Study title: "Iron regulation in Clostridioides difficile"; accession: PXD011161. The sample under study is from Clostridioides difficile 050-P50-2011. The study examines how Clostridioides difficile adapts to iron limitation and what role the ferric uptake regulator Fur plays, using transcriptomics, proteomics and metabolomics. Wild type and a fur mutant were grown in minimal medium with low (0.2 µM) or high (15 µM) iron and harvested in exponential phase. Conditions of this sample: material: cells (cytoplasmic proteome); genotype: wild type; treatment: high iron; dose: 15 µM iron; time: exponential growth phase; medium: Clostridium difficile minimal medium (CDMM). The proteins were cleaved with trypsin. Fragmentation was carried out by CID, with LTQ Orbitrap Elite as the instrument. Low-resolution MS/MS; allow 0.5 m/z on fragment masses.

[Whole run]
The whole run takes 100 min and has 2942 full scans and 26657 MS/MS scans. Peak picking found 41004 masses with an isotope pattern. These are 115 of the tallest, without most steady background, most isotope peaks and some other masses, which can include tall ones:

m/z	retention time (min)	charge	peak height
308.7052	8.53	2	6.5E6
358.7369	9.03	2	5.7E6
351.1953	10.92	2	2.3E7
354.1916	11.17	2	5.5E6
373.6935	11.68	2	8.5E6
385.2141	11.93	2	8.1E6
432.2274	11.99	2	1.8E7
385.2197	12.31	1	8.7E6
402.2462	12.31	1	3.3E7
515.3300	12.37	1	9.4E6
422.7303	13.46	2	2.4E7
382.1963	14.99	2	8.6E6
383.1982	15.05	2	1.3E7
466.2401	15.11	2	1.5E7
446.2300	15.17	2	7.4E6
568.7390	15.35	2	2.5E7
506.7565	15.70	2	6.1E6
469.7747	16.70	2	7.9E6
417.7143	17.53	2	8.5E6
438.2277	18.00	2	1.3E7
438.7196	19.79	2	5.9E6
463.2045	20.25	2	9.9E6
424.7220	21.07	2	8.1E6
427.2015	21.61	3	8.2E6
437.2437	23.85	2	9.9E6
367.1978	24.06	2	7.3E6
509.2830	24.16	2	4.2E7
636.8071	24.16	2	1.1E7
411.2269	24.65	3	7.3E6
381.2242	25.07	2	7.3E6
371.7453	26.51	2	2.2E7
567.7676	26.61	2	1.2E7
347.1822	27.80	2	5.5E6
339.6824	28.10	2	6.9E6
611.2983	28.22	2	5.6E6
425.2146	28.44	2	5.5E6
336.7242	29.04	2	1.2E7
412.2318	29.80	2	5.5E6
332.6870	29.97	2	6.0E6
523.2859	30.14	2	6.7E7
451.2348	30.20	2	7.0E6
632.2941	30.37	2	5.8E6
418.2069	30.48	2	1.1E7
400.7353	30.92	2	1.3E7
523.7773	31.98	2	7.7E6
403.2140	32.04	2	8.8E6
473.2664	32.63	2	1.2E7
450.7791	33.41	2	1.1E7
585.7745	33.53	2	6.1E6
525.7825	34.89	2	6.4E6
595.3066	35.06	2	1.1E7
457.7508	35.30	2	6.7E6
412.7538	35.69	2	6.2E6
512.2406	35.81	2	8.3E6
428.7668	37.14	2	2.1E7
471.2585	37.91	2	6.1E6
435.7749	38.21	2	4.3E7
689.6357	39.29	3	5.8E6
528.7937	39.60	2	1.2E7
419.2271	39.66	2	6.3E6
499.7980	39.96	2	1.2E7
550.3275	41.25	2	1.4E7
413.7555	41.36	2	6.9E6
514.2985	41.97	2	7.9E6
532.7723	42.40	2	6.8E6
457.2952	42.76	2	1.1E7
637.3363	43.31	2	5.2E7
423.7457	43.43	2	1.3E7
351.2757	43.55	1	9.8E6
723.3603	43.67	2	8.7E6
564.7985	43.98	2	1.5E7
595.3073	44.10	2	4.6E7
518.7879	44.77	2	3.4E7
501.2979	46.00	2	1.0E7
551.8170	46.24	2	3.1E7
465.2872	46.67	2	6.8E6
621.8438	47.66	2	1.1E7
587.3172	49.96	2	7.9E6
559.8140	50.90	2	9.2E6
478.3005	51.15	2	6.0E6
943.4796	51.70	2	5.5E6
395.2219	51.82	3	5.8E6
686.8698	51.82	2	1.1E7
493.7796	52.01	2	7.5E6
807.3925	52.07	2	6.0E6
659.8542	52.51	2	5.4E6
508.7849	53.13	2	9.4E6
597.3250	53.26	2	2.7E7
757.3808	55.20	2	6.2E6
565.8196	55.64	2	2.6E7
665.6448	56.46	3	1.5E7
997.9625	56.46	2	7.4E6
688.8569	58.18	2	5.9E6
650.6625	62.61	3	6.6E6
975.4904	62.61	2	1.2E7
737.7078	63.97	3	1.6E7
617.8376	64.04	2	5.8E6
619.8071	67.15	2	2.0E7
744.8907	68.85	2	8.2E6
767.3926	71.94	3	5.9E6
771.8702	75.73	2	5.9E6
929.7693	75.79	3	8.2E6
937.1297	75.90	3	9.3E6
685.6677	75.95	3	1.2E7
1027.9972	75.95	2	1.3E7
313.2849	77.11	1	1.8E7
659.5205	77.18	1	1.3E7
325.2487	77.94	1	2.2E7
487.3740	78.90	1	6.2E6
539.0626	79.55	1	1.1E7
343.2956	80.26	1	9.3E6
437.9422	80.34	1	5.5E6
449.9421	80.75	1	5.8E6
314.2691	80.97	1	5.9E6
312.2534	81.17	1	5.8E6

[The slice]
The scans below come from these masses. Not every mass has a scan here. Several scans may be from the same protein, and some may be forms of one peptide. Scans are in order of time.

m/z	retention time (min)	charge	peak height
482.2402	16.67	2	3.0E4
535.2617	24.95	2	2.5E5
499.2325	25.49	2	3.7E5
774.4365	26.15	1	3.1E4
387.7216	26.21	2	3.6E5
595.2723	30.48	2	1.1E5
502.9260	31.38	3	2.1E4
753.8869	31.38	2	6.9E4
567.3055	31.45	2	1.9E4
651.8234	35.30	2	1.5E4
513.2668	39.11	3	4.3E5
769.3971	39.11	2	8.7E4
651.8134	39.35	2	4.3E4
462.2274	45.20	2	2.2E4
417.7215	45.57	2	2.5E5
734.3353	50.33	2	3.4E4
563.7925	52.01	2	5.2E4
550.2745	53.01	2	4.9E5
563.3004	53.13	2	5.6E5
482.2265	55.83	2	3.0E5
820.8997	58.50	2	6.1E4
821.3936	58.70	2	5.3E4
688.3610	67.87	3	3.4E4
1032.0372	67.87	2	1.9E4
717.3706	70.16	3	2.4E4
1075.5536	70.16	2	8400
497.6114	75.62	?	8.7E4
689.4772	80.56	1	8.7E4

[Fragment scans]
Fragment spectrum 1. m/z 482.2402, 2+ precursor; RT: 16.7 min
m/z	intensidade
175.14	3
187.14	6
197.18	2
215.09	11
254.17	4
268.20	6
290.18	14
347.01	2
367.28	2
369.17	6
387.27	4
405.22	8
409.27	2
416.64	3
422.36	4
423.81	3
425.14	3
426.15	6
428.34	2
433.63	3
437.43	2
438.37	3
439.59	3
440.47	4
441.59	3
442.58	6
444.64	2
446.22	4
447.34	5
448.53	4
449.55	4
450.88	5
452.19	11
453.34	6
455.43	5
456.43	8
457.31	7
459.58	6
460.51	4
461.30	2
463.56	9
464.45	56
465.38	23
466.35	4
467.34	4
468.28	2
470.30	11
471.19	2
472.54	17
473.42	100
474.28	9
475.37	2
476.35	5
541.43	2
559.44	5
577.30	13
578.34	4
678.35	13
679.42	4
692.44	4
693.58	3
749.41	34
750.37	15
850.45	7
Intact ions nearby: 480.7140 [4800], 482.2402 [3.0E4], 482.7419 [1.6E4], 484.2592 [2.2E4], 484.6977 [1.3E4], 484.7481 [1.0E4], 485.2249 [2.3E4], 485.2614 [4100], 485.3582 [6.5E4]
Best hit: ITATTAN(+0.98)DR 99%
Protein: Fibronectin type III domain protein (NCTC13307_04848, A0A381KP94)
Peak assignments:
mz,ion
175.14,y1+
290.18,y2+
405.22,y3+
476.35,y4+
577.30,y5+
678.35,y6+
749.41,y7+
850.45,y8+
215.09,b2+
387.27,b4+
559.44,b6+
197.18,b2-H2O+
268.20,b3-H2O+
369.17,b4-H2O+
470.30,b5-H2O+
541.43,b6-H2O+
187.14,a2+
473.42,precursor-H2O++
471.19,b5-H2O+ 13C
578.34,y5+ 13C
679.42,y6+ 13C
750.37,y7+ 13C

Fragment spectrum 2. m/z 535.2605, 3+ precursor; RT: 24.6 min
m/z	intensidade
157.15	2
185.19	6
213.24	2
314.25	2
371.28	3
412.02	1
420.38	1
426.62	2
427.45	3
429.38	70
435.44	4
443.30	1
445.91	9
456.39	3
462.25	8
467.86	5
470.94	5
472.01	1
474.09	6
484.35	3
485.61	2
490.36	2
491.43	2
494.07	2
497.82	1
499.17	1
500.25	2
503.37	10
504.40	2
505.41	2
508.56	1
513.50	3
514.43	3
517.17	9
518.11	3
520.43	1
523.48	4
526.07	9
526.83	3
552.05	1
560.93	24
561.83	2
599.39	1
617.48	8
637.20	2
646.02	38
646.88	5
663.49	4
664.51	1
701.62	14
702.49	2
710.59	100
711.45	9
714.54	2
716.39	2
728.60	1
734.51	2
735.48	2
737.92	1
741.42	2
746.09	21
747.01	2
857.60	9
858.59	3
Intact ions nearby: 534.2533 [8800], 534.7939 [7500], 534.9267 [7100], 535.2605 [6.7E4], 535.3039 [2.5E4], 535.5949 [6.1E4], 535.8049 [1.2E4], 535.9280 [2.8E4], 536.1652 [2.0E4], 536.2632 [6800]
Best hit: LAEGLDDGKTNNSNR 99%
Protein: Uncharacterized protein (SAMEA1402399_01542, A0AB74QA09)
Peak assignments:
mz,ion
490.36,y4+
445.91,y8++
503.37,y9++
560.93,y10++
617.48,y11++
646.02,y12++
710.59,y13++
746.09,y14++
185.19,b2+
314.25,b3+
371.28,b4+
484.35,b5+
701.62,y13-H2O++

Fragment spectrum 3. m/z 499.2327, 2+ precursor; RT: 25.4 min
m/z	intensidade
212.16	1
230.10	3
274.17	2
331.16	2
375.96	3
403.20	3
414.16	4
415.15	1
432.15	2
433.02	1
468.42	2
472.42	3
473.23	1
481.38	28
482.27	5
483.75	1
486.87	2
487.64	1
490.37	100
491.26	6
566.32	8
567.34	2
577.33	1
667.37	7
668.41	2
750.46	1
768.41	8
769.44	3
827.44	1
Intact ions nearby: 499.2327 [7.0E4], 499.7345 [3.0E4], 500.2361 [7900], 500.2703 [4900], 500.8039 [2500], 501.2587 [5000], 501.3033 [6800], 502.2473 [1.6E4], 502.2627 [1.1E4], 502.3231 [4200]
Best hit: DNTTYEVR 99%
Protein: Fibronectin type III domain protein (NCTC13307_04848, A0A381KP94)
Peak assignments:
mz,ion
274.17,y2+
403.20,y3+
566.32,y4+
667.37,y5+
768.41,y6+
230.10,b2+
331.16,b3+
432.15,b4+
414.16,b4-H2O+
490.37,precursor-H2O++
567.34,y4+ 13C
668.41,y5+ 13C
769.44,y6+ 13C

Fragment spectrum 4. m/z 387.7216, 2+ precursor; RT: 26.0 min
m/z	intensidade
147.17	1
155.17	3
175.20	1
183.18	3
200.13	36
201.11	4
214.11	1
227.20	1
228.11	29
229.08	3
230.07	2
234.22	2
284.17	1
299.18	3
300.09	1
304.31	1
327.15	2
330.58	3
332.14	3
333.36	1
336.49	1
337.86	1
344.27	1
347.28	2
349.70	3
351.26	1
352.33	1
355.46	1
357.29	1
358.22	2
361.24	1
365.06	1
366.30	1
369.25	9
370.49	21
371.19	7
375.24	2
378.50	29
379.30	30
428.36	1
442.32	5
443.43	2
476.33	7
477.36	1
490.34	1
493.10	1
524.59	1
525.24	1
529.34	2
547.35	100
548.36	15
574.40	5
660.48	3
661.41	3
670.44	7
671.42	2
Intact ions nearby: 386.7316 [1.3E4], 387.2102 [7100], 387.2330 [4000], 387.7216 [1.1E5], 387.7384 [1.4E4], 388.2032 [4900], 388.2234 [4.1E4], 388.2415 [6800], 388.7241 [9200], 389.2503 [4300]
Best hit: NLAEISK 85%
Protein: Fibronectin type III domain protein (NCTC13307_04848, A0A381KP94)
Peak assignments:
mz,ion
476.33,y4+
547.35,y5+
660.48,y6+
228.11,b2+
299.18,b3+
200.13,a2+
378.50,precursor-H2O++
477.36,y4+ 13C
548.36,y5+ 13C

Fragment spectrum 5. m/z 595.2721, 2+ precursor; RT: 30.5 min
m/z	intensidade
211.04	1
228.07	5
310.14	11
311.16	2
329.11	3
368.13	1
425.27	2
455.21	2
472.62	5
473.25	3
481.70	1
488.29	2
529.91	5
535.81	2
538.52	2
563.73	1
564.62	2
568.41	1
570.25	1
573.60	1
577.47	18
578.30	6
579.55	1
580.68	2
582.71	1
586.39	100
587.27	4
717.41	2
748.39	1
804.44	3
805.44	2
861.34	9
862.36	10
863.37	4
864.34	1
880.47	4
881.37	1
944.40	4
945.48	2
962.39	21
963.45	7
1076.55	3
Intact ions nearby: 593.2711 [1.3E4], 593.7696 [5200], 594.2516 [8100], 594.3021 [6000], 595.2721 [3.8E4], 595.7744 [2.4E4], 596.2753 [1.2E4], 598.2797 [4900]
Best hit: INTGSEYDYK 99%
Protein: Uncharacterized protein (SAMEA1402399_01542, A0AB74QA09)
Peak assignments:
mz,ion
310.14,y2+
717.41,y5+
804.44,y6+
861.34,y7+
962.39,y8+
1076.55,y9+
228.07,b2+
329.11,b3+
473.25,b5+
880.47,b8+
944.40,y8-H2O+
529.91,y9-H2O++
862.36,b8-H2O+
586.39,precursor-H2O++
805.44,y6+ 13C
881.37,b8+ 13C
963.45,y8+ 13C

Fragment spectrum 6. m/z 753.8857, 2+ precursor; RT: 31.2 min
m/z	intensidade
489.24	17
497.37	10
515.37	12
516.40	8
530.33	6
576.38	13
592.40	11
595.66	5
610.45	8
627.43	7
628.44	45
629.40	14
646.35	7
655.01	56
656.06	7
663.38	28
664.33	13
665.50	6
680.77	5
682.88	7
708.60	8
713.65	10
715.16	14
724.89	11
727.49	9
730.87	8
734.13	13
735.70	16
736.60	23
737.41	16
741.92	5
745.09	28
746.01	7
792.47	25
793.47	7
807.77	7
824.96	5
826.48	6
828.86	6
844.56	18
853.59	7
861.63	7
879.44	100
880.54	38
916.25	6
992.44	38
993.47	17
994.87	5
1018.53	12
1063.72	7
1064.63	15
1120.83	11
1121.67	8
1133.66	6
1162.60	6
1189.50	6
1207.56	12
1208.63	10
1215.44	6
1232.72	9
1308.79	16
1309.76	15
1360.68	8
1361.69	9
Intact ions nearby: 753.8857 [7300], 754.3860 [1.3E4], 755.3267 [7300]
Best hit: VVTSGAISESSDVQK 99%
Protein: Uncharacterized protein (SAMEA1402399_01542, A0AB74QA09)
Peak assignments:
mz,ion
489.24,y4+
576.38,y5+
663.38,y6+
792.47,y7+
879.44,y8+
992.44,y9+
1063.72,y10+
1120.83,y11+
1207.56,y12+
1308.79,y13+
655.01,y13++
515.37,b6+
628.44,b7+
844.56,b9+
1018.53,b11+
1133.66,b12+
1232.72,b13+
1360.68,b14+
1189.50,y12-H2O+
497.37,b6-H2O+
610.45,b7-H2O+
826.48,b9-H2O+
745.09,precursor-H2O++
629.40,b7+ 13C
664.33,y6+ 13C
793.47,y7+ 13C
880.54,y8+ 13C
993.47,y9+ 13C
1121.67,y11+ 13C
1208.63,y12+ 13C
1309.76,y13+ 13C
1361.69,b14+ 13C

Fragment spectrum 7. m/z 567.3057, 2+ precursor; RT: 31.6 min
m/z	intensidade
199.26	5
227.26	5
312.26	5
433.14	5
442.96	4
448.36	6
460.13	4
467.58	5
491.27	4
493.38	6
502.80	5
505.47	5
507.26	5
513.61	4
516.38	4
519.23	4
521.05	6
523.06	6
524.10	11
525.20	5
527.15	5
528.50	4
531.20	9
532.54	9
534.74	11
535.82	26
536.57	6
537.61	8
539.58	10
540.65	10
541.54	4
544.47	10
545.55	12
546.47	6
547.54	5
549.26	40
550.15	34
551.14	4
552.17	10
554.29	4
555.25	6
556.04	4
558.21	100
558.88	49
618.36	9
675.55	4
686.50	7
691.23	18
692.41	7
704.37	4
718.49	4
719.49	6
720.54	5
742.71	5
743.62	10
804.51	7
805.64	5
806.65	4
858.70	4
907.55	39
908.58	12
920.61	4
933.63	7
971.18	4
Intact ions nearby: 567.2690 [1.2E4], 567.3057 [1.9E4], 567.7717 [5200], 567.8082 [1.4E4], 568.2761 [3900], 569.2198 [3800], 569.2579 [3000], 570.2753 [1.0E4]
Best hit: ILTSTAVGN(+0.98)EK 95%
Protein: Fibronectin type III domain protein (NCTC13307_04848, A0A381KP94)
Peak assignments:
mz,ion
448.36,y4+
618.36,y6+
719.49,y7+
907.55,y9+
227.26,b2+
516.38,b5+
686.50,b7+
743.62,b8+
858.70,b9+
199.26,a2+
558.21,precursor-H2O++
908.58,y9+ 13C

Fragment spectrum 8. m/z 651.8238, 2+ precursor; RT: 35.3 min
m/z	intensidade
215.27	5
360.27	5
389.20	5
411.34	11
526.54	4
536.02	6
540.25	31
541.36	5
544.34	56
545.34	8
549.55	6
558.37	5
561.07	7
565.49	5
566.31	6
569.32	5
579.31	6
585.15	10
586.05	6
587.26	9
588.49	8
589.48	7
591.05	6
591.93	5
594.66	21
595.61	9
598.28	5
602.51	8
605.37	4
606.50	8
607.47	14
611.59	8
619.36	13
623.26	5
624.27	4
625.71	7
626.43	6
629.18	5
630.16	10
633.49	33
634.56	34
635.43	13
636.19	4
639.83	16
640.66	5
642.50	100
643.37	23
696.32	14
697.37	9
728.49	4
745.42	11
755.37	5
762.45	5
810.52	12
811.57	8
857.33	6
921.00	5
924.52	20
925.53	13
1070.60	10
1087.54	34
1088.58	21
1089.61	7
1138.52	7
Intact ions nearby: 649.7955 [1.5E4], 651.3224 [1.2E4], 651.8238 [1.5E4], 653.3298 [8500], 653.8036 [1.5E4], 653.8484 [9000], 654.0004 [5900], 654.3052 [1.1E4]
Best hit: LTYNNGVEYTK isolated at M+1 99%
Protein: Uncharacterized protein (SAMEA1402399_01542, A0AB74QA09)
Peak assignments:
mz,ion
411.34,y3+
540.25,y4+
696.32,y6+
810.52,y7+
924.52,y8+
1087.54,y9+
544.34,y9++
215.27,b2+
606.50,b5+
762.45,b7+
1070.60,y9-NH3+
360.27,b3-H2O+
745.42,b7-NH3+
1138.52,b10-NH3+
642.50,precursor-H2O++
541.36,y4+ 13C
811.57,y7+ 13C
925.53,y8+ 13C
1088.58,y9+ 13C

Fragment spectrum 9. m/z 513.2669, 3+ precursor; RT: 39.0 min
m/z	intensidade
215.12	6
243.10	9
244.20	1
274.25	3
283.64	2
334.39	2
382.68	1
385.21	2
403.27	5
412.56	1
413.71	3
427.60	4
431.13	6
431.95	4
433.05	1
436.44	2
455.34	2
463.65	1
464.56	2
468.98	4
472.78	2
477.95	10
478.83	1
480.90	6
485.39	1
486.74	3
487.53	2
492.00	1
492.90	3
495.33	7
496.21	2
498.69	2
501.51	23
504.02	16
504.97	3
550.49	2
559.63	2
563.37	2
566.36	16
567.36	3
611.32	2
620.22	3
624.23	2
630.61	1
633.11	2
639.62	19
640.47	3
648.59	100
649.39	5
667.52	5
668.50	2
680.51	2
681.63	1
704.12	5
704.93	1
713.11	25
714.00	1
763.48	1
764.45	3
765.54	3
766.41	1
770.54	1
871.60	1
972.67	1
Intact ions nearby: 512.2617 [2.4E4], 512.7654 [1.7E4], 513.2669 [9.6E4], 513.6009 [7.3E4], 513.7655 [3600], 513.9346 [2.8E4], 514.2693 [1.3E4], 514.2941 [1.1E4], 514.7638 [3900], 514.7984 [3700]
Compared with scan 3, the neutral mass is about 540.33 Da heavier. Shared peaks include scan 3's y2+, y3+, y4+ and y5+.
Best hit: IEGLKDNTTYEVR 99%
Protein: Fibronectin type III domain protein (NCTC13307_04848, A0A381KP94)
Peak assignments:
mz,ion
274.25,y2+
403.27,y3+
566.36,y4+
667.52,y5+
648.59,y11++
713.11,y12++
243.10,b2+
486.74,b9++
639.62,y11-H2O++
477.95,b9-H2O++
215.12,a2+
567.36,y4+ 13C
668.50,y5+ 13C

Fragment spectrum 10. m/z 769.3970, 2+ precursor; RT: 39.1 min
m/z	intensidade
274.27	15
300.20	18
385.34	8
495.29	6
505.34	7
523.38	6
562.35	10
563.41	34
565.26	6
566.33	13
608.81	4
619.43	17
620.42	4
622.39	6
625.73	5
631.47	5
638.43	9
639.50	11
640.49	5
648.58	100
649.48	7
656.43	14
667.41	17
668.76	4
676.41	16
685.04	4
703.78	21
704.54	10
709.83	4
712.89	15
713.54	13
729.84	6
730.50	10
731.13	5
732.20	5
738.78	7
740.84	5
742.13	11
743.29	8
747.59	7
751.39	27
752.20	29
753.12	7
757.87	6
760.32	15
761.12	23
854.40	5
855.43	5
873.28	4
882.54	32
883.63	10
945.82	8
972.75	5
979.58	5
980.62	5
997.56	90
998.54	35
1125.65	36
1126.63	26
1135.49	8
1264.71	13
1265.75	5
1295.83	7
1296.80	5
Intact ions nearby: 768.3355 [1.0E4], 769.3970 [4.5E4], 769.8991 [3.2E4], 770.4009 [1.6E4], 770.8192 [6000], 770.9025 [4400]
The same neutral mass as scan 9, in a different charge state and at about the same time. Shared peaks include that scan's y2+, y4+, y5+, y11++ and y12++.
Best hit: IEGLKDNTTYEVR 99%
Protein: Fibronectin type III domain protein (NCTC13307_04848, A0A381KP94)
Peak assignments:
mz,ion
274.27,y2+
566.33,y4+
667.41,y5+
882.54,y7+
997.56,y8+
1125.65,y9+
563.41,y9++
1295.83,y11+
648.58,y11++
712.89,y12++
300.20,b3+
656.43,b6+
1135.49,b10+
1264.71,b11+
751.39,y6-NH3+
979.58,y8-H2O+
523.38,b5-H2O+
638.43,b6-H2O+
854.40,b8-NH3+
385.34,a4+ or y3-H2O+
639.50,b6-NH3+ or y11-H2O++
760.32,precursor-H2O++
883.63,y7+ 13C
998.54,y8+ 13C
1126.63,y9+ 13C
1265.75,b11+ 13C
1296.80,y11+ 13C

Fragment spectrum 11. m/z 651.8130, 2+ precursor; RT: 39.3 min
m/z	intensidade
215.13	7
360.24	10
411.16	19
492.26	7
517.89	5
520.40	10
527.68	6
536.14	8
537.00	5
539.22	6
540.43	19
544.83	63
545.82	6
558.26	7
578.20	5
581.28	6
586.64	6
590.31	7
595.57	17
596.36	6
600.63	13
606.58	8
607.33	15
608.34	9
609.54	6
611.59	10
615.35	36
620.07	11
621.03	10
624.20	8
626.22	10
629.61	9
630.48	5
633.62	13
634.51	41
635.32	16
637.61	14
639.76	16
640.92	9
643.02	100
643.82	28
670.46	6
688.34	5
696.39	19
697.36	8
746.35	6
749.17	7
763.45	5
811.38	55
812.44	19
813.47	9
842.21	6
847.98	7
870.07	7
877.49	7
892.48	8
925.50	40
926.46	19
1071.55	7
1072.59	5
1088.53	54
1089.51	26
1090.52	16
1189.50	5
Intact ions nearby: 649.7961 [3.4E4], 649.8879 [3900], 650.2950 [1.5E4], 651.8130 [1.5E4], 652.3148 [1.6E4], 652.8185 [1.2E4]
Best hit: LTYNN(+0.98)GVEYTK 99%
Protein: Uncharacterized protein (SAMEA1402399_01542, A0AB74QA09)
Peak assignments:
mz,ion
411.16,y3+
540.43,y4+
696.39,y6+
811.38,y7+
925.50,y8+
1088.53,y9+
544.83,y9++
1189.50,y10+
595.57,y10++
215.13,b2+
492.26,b4+
607.33,b5+
763.45,b7+
892.48,b8+
1071.55,y9-NH3+
360.24,b3-H2O+
590.31,b5-NH3+
746.35,b7-NH3+
643.02,precursor-H2O++
697.36,y6+ 13C
812.44,y7+ 13C
926.46,y8+ 13C
1072.59,y9-NH3+ 13C
1089.51,y9+ 13C

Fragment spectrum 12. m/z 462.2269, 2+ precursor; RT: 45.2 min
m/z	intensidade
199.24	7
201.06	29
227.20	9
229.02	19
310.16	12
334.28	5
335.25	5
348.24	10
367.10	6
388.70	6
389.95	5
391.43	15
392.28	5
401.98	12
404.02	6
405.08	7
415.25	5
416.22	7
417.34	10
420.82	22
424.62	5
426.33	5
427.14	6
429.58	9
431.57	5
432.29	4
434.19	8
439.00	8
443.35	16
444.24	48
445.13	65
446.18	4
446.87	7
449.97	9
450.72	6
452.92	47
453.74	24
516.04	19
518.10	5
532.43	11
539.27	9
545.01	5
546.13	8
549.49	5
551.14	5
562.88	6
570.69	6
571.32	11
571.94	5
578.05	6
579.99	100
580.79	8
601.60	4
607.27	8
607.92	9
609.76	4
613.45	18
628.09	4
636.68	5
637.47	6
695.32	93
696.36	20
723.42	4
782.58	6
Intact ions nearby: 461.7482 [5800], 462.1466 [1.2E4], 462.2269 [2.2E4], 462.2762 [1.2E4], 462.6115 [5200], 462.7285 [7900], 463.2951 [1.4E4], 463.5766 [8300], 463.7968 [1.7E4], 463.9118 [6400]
Best hit: DIYDIER 30%
Protein: NUDIX hydrolase (NCTC13307_00494, A0A381I5P5), if the peptide is right
Peak assignments:
mz,ion
417.34,y3+
532.43,y4+
695.32,y5+
348.24,y5++
229.02,b2+
201.06,a2+
452.92,precursor-H2O++
696.36,y5+ 13C

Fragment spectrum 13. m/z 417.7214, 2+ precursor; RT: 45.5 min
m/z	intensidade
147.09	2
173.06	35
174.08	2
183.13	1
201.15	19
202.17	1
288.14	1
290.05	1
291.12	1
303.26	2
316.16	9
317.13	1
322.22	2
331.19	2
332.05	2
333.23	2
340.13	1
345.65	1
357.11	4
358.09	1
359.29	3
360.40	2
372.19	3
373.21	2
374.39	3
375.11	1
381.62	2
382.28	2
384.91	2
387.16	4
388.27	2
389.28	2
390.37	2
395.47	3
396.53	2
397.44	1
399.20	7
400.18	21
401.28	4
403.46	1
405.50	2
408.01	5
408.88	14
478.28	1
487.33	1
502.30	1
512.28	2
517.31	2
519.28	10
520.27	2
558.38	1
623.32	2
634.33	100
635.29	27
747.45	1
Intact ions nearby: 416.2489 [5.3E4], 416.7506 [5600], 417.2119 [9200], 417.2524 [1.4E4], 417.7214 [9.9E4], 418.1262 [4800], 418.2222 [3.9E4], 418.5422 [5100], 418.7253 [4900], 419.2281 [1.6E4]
Best hit: SLDVSWK 95%
Protein: Fibronectin type III domain protein (NCTC13307_04848, A0A381KP94)
Peak assignments:
mz,ion
519.28,y4+
634.33,y5+
374.39,y6++
201.15,b2+
316.16,b3+
173.06,a2+
387.16,a4+
408.88,precursor-H2O++
520.27,y4+ 13C
635.29,y5+ 13C

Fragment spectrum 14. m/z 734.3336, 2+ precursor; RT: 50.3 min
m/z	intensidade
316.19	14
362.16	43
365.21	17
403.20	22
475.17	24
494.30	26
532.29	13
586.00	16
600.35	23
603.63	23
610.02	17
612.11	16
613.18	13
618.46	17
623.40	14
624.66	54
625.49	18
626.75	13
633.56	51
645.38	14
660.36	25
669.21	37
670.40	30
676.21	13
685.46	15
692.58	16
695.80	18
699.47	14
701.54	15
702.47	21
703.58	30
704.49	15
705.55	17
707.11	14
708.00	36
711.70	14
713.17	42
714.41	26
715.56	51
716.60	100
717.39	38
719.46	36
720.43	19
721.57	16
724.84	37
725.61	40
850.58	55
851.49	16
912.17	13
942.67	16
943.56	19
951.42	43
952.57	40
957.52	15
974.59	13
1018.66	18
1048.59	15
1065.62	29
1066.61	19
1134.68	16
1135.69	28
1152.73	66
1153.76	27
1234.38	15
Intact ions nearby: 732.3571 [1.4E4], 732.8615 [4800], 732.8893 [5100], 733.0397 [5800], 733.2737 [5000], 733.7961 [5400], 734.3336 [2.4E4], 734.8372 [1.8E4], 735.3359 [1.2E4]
Best hit: SDISNTINEEMSK 99%
Protein: Uncharacterized protein (SAMEA1402399_01542, A0AB74QA09)
Peak assignments:
mz,ion
365.21,y3+
494.30,y4+
623.40,y5+
850.58,y7+
951.42,y8+
1065.62,y9+
1152.73,y10+
633.56,y11++
316.19,b3+
403.20,b4+
618.46,b6+
974.59,b9+
1048.59,y9-NH3+
1134.68,y10-H2O+
1135.69,y10-NH3+
600.35,b6-H2O+
957.52,b9-NH3+
725.61,precursor-H2O++
851.49,y7+ 13C
1066.61,y9+ 13C
1153.76,y10+ 13C

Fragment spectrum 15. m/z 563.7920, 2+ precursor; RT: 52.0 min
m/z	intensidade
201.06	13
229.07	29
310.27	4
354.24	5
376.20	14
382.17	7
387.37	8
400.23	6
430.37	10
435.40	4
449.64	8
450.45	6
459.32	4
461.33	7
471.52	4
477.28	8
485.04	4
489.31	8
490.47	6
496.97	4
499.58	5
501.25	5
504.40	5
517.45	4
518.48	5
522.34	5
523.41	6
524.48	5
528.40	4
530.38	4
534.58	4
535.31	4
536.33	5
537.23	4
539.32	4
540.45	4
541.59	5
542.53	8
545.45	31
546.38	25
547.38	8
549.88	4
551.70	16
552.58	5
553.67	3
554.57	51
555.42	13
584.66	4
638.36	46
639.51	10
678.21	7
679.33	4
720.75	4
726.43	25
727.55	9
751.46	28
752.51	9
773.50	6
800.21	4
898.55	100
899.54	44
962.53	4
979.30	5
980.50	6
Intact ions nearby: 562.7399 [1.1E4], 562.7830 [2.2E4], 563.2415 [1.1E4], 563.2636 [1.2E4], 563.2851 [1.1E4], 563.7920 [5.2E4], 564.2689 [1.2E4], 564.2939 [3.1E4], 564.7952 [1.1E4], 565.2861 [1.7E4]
Best hit: VEFLN(+0.98)NVYK 65%; else VEFLNN(+0.98)VYK 35%
Positional isomers that this scan does not fully resolve.
Protein: Fibronectin type III domain protein (NCTC13307_04848, A0A381KP94)
Peak assignments (first sequence):
mz,ion
310.27,y2+
523.41,y4+
638.36,y5+
751.46,y6+
898.55,y7+
229.07,b2+
376.20,b3+
489.31,b4+
980.50,b8+
962.53,b8-H2O+
201.06,a2+
461.33,a4+
554.57,precursor-H2O++
639.51,y5+ 13C
752.51,y6+ 13C
899.54,y7+ 13C

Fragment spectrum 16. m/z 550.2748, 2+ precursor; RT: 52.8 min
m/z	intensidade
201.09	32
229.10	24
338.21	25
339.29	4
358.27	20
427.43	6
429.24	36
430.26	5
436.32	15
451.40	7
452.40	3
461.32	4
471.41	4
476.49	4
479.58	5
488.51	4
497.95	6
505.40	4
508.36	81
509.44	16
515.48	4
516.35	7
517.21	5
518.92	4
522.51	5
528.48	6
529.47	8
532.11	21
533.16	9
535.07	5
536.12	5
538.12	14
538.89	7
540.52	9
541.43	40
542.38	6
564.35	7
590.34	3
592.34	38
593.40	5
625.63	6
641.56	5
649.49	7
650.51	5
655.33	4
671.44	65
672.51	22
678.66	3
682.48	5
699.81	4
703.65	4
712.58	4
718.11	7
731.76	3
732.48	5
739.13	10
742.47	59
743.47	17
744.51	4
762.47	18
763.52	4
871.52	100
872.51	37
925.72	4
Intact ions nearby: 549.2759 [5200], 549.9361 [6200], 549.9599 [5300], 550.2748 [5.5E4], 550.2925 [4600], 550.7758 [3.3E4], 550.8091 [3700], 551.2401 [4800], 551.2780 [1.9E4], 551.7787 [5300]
Best hit: DIEAYGLYR 99%
Protein: Fibronectin type III domain protein (NCTC13307_04848, A0A381KP94)
Peak assignments:
mz,ion
338.21,y2+
451.40,y3+
508.36,y4+
671.44,y5+
742.47,y6+
871.52,y7+
436.32,y7++
229.10,b2+
358.27,b3+
429.24,b4+
592.34,b5+
649.49,b6+
762.47,b7+
201.09,a2+
564.35,a5+
541.43,precursor-H2O++
430.26,b4+ 13C
509.44,y4+ 13C
593.40,b5+ 13C
672.51,y5+ 13C
743.47,y6+ 13C
763.52,b7+ 13C
872.51,y7+ 13C

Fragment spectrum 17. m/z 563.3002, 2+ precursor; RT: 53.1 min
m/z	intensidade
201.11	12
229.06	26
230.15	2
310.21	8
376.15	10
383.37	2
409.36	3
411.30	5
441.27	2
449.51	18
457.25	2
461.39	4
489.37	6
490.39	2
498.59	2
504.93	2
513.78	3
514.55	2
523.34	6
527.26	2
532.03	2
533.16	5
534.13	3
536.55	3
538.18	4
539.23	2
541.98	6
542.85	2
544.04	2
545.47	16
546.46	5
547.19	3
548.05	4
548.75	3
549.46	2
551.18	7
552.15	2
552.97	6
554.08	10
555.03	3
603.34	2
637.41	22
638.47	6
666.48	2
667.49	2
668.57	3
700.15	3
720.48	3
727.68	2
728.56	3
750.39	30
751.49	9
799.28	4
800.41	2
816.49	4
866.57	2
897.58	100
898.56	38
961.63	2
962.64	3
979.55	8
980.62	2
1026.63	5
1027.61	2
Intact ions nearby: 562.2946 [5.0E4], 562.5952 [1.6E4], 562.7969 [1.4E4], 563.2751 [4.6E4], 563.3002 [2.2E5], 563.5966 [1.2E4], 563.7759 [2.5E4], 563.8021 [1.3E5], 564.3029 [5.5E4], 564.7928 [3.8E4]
Best hit: VEFLNNVYK 99%
Protein: Fibronectin type III domain protein (NCTC13307_04848, A0A381KP94)
Peak assignments:
mz,ion
310.21,y2+
409.36,y3+
523.34,y4+
637.41,y5+
750.39,y6+
897.58,y7+
449.51,y7++
1026.63,y8+
513.78,y8++
229.06,b2+
376.15,b3+
489.37,b4+
603.34,b5+
816.49,b7+
979.55,b8+
201.11,a2+
554.08,precursor-H2O++
490.39,b4+ 13C
638.47,y5+ 13C
751.49,y6+ 13C
898.56,y7+ 13C
980.62,b8+ 13C
1027.61,y8+ 13C

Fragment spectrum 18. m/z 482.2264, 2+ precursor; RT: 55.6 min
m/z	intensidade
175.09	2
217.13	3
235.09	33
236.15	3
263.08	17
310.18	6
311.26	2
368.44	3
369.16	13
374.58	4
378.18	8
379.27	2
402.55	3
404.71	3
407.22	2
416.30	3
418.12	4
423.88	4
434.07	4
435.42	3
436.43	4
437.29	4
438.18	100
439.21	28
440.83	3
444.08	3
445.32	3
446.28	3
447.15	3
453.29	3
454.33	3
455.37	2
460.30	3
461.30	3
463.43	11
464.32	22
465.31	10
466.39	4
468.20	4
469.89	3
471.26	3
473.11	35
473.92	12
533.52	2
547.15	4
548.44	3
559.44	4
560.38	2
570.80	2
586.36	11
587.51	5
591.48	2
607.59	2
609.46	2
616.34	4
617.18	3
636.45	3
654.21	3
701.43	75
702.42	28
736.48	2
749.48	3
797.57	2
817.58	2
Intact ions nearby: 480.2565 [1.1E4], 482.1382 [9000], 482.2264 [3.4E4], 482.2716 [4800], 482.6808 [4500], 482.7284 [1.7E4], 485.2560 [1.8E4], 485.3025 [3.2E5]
Best hit: DFDLYYK 95%
Protein: Fibronectin type III domain protein (NCTC13307_04848, A0A381KP94)
Peak assignments:
mz,ion
310.18,y2+
586.36,y4+
701.43,y5+
263.08,b2+
378.18,b3+
654.21,b5+
235.09,a2+
379.27,b3+ 13C
587.51,y4+ 13C
702.42,y5+ 13C

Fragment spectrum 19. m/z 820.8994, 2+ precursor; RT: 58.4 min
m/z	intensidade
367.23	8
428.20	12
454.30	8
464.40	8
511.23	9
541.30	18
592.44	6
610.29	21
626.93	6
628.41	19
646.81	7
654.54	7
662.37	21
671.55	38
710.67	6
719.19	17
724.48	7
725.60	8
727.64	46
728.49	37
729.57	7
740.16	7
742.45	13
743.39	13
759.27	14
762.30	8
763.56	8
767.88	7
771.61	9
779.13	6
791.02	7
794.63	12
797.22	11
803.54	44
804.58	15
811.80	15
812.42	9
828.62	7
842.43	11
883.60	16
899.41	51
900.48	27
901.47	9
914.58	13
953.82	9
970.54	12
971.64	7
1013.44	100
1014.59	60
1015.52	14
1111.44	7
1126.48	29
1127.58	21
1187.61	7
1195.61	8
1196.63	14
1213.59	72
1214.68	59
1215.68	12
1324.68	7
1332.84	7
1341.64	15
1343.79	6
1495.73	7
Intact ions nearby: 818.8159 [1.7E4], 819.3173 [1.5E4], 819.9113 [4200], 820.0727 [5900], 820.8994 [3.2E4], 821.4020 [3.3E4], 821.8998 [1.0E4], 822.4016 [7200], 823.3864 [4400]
Best hit: VSIQSLNGDWSSGYK 99%
Protein: Fibronectin type III domain protein (NCTC13307_04848, A0A381KP94)
Peak assignments:
mz,ion
367.23,y3+
454.30,y4+
541.30,y5+
842.43,y7+
899.41,y8+
1013.44,y9+
1126.48,y10+
1213.59,y11+
1341.64,y12+
671.55,y12++
771.61,y14++
428.20,b4+
628.41,b6+
742.45,b7+
914.58,b9+
1187.61,b11+
1195.61,y11-H2O+
1196.63,y11-NH3+
1324.68,y12-NH3+
662.37,y12-H2O++
610.29,b6-H2O+
724.48,b7-H2O+
811.80,precursor-H2O++
900.48,y8+ 13C
1014.59,y9+ 13C
1127.58,y10+ 13C
1214.68,y11+ 13C

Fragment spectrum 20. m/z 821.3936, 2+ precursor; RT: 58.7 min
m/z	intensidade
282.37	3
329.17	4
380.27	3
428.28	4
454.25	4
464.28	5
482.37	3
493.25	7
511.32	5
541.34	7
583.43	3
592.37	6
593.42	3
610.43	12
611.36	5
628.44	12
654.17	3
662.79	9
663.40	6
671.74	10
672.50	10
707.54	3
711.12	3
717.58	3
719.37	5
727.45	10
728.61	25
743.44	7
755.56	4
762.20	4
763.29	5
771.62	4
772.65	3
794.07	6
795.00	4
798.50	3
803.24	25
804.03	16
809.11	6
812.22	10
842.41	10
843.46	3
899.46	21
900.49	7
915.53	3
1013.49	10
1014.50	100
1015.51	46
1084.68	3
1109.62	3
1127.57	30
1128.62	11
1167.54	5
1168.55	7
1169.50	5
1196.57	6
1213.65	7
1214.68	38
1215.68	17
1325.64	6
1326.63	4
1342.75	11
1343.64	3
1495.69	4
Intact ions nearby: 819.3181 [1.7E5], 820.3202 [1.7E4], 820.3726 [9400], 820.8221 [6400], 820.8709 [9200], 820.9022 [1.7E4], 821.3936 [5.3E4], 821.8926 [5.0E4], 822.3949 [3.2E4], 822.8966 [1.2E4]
Relative to scan 19, the neutral mass is about 0.99 Da heavier. Recurring here: that scan's b4+, b6+, y4+, y5+, y7+, y8+ and y12++.
Best hit: VSIQSLN(+0.98)GDWSSGYK 99%
Protein: Fibronectin type III domain protein (NCTC13307_04848, A0A381KP94)
Peak assignments:
mz,ion
454.25,y4+
541.34,y5+
727.45,y6+
842.41,y7+
899.46,y8+
1014.50,y9+
1127.57,y10+
1214.68,y11+
1342.75,y12+
671.74,y12++
728.61,y13++
428.28,b4+
628.44,b6+
743.44,b7+
915.53,b9+
1495.69,b14+
1109.62,y10-H2O+
1196.57,y11-H2O+
1325.64,y12-NH3+
662.79,y12-H2O++
282.37,b3-H2O+
610.43,b6-H2O+
1084.68,b10-NH3+
812.22,precursor-H2O++
843.46,y7+ 13C
900.49,y8+ 13C
1015.51,y9+ 13C
1128.62,y10+ 13C
1215.68,y11+ 13C
1326.63,y12-NH3+ 13C
1343.64,y12+ 13C

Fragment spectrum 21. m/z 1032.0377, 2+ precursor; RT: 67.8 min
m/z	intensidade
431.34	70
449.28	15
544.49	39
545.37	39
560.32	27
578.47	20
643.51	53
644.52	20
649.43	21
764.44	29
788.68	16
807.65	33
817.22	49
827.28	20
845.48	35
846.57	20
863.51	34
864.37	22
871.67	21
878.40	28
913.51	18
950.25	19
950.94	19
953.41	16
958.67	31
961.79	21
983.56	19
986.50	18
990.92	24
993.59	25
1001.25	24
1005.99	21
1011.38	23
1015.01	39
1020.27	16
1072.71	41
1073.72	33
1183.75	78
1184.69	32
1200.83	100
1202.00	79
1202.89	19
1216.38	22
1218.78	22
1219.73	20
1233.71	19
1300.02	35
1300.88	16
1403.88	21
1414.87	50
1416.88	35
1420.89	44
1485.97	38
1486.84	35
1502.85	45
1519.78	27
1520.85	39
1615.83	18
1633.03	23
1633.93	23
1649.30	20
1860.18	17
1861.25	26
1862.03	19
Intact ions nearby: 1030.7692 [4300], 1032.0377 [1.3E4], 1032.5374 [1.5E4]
Best hit: ALETYADVQNSDIVINLGK 99%
Protein: Fibronectin type III domain protein (NCTC13307_04848, A0A381KP94)
Peak assignments:
mz,ion
431.34,y4+
544.49,y5+
643.51,y6+
871.67,y8+
958.67,y9+
1072.71,y10+
1200.83,y11+
1300.02,y12+
1414.87,y13+
1485.97,y14+
578.47,b5+
649.43,b6+
764.44,b7+
863.51,b8+
1420.89,b13+
1519.78,b14+
1633.03,b15+
1860.18,b17+
1183.75,y11-NH3+
560.32,b5-H2O+
845.48,b8-H2O+
1502.85,b14-NH3+
1615.83,b15-NH3+
644.52,y6+ 13C
846.57,b8-H2O+ 13C
864.37,b8+ 13C
1073.72,y10+ 13C
1184.69,y11-NH3+ 13C
1202.00,y11+ 13C
1300.88,y12+ 13C
1486.84,y14+ 13C
1633.93,b15+ 13C

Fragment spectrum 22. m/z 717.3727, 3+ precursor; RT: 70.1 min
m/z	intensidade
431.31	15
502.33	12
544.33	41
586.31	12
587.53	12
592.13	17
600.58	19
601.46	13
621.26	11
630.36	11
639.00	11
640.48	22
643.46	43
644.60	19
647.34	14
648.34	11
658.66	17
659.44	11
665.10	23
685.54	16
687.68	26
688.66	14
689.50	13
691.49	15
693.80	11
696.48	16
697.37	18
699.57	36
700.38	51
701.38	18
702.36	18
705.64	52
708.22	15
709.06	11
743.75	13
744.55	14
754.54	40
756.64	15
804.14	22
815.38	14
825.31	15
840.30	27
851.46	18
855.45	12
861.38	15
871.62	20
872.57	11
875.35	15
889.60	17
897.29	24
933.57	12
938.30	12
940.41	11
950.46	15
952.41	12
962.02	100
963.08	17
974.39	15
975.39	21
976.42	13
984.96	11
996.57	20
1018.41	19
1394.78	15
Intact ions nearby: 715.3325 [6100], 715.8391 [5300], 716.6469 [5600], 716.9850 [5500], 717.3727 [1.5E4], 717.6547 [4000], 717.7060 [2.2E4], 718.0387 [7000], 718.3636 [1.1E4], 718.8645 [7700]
Compared with scan 21, the neutral mass is about 87.04 Da heavier. Shared peaks include that scan's y4+, y5+, y6+ and y8+. Moved by the same mass: that scan's b7+ to 851.46 (b8+ here), b8+ to 950.46 (b9+ here).
Best hit: SALETYADVQNSDIVINLGK 99%
Protein: Fibronectin type III domain protein (NCTC13307_04848, A0A381KP94)
Peak assignments:
mz,ion
431.31,y4+
544.33,y5+
643.46,y6+
756.64,y7+
871.62,y8+
708.22,y13++
743.75,y14++
825.31,y15++
875.35,y16++
996.57,y18++
502.33,b5+
851.46,b8+
950.46,b9+
640.48,b12++
1394.78,b13+
754.54,b14++
804.14,b15++
974.39,b18++
647.34,b6-H2O+
644.60,y6+ 13C
872.57,y8+ 13C

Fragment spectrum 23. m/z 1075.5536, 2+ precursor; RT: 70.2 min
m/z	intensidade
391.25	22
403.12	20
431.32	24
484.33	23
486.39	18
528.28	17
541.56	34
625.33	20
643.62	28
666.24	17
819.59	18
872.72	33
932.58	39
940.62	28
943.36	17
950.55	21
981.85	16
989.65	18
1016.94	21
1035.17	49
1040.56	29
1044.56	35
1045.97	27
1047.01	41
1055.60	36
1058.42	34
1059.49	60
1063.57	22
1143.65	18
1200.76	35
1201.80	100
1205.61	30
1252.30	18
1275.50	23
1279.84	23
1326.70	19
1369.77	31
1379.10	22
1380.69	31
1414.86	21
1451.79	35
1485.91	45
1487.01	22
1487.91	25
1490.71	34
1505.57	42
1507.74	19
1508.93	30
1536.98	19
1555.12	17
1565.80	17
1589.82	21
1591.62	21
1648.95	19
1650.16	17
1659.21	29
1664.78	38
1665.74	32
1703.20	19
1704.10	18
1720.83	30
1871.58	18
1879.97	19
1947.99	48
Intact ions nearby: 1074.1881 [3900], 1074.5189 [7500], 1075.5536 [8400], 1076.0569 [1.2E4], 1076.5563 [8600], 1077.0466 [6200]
Same neutral mass as scan 22, at another charge and at about the same time. Shared peaks include scan 22's b9+, y4+ and y6+.
Best hit: SALETYADVQNSDIVINLGK 90%
Protein: Fibronectin type III domain protein (NCTC13307_04848, A0A381KP94)
Peak assignments:
mz,ion
431.32,y4+
643.62,y6+
1200.76,y11+
1414.86,y13+
1485.91,y14+
1648.95,y15+
950.55,b9+
1507.74,b14+
625.33,y6-H2O+
484.33,b5-H2O+
932.58,b9-H2O+
1490.71,b14-NH3+
1589.82,b15-NH3+
1487.01,y14+ 13C

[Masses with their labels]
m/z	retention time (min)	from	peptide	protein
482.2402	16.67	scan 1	ITATTAN(+0.98)DR	Fibronectin type III domain protein (A0A381KP94)
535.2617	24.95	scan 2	LAEGLDDGKTNNSNR	Uncharacterized protein (A0AB74QA09)
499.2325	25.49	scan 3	DNTTYEVR	Fibronectin type III domain protein (A0A381KP94)
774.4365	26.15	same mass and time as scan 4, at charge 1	NLAEISK	Fibronectin type III domain protein (A0A381KP94)
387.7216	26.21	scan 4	NLAEISK	Fibronectin type III domain protein (A0A381KP94)
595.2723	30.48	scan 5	INTGSEYDYK	Uncharacterized protein (A0AB74QA09)
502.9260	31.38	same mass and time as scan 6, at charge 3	VVTSGAISESSDVQK	Uncharacterized protein (A0AB74QA09)
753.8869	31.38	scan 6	VVTSGAISESSDVQK	Uncharacterized protein (A0AB74QA09)
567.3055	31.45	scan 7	ILTSTAVGN(+0.98)EK	Fibronectin type III domain protein (A0A381KP94)
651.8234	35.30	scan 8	LTYNNGVEYTK isolated at M+1	Uncharacterized protein (A0AB74QA09)
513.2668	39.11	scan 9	IEGLKDNTTYEVR	Fibronectin type III domain protein (A0A381KP94)
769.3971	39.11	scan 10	IEGLKDNTTYEVR	Fibronectin type III domain protein (A0A381KP94)
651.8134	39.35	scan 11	LTYNN(+0.98)GVEYTK	Uncharacterized protein (A0AB74QA09)
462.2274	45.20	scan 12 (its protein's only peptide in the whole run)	DIYDIER (only a guess)	NUDIX hydrolase (A0A381I5P5), if the peptide is right (rests on one peptide)
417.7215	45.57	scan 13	SLDVSWK	Fibronectin type III domain protein (A0A381KP94)
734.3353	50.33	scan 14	SDISNTINEEMSK	Uncharacterized protein (A0AB74QA09)
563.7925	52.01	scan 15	VEFLN(+0.98)NVYK (site uncertain)	Fibronectin type III domain protein (A0A381KP94)
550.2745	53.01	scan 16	DIEAYGLYR	Fibronectin type III domain protein (A0A381KP94)
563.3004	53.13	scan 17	VEFLNNVYK	Fibronectin type III domain protein (A0A381KP94)
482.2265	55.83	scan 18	DFDLYYK	Fibronectin type III domain protein (A0A381KP94)
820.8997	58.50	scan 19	VSIQSLNGDWSSGYK	Fibronectin type III domain protein (A0A381KP94)
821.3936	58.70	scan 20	VSIQSLN(+0.98)GDWSSGYK	Fibronectin type III domain protein (A0A381KP94)
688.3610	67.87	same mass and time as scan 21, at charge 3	ALETYADVQNSDIVINLGK	Fibronectin type III domain protein (A0A381KP94)
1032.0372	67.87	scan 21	ALETYADVQNSDIVINLGK	Fibronectin type III domain protein (A0A381KP94)
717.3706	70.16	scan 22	SALETYADVQNSDIVINLGK	Fibronectin type III domain protein (A0A381KP94)
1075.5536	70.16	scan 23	SALETYADVQNSDIVINLGK	Fibronectin type III domain protein (A0A381KP94)
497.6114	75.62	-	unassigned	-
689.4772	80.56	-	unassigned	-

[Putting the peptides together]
- Scans 1, 3, 4, 7, 9, 10, 13, 15, 16, 17, 18, 19, 20, 21, 22 and 23: 12 peptides of Fibronectin type III domain protein (NCTC13307_04848, A0A381KP94). These scans cover residues 385-404, 415-439, 454-464, 508-531, 584-590, 597-603 and 626-638 of its 1925 residues.
- Scans 2, 5, 6, 8, 11 and 14: 5 peptides of Uncharacterized protein (SAMEA1402399_01542, A0AB74QA09). These scans cover residues 52-64, 130-154, 225-239 and 263-273 of its 288 residues.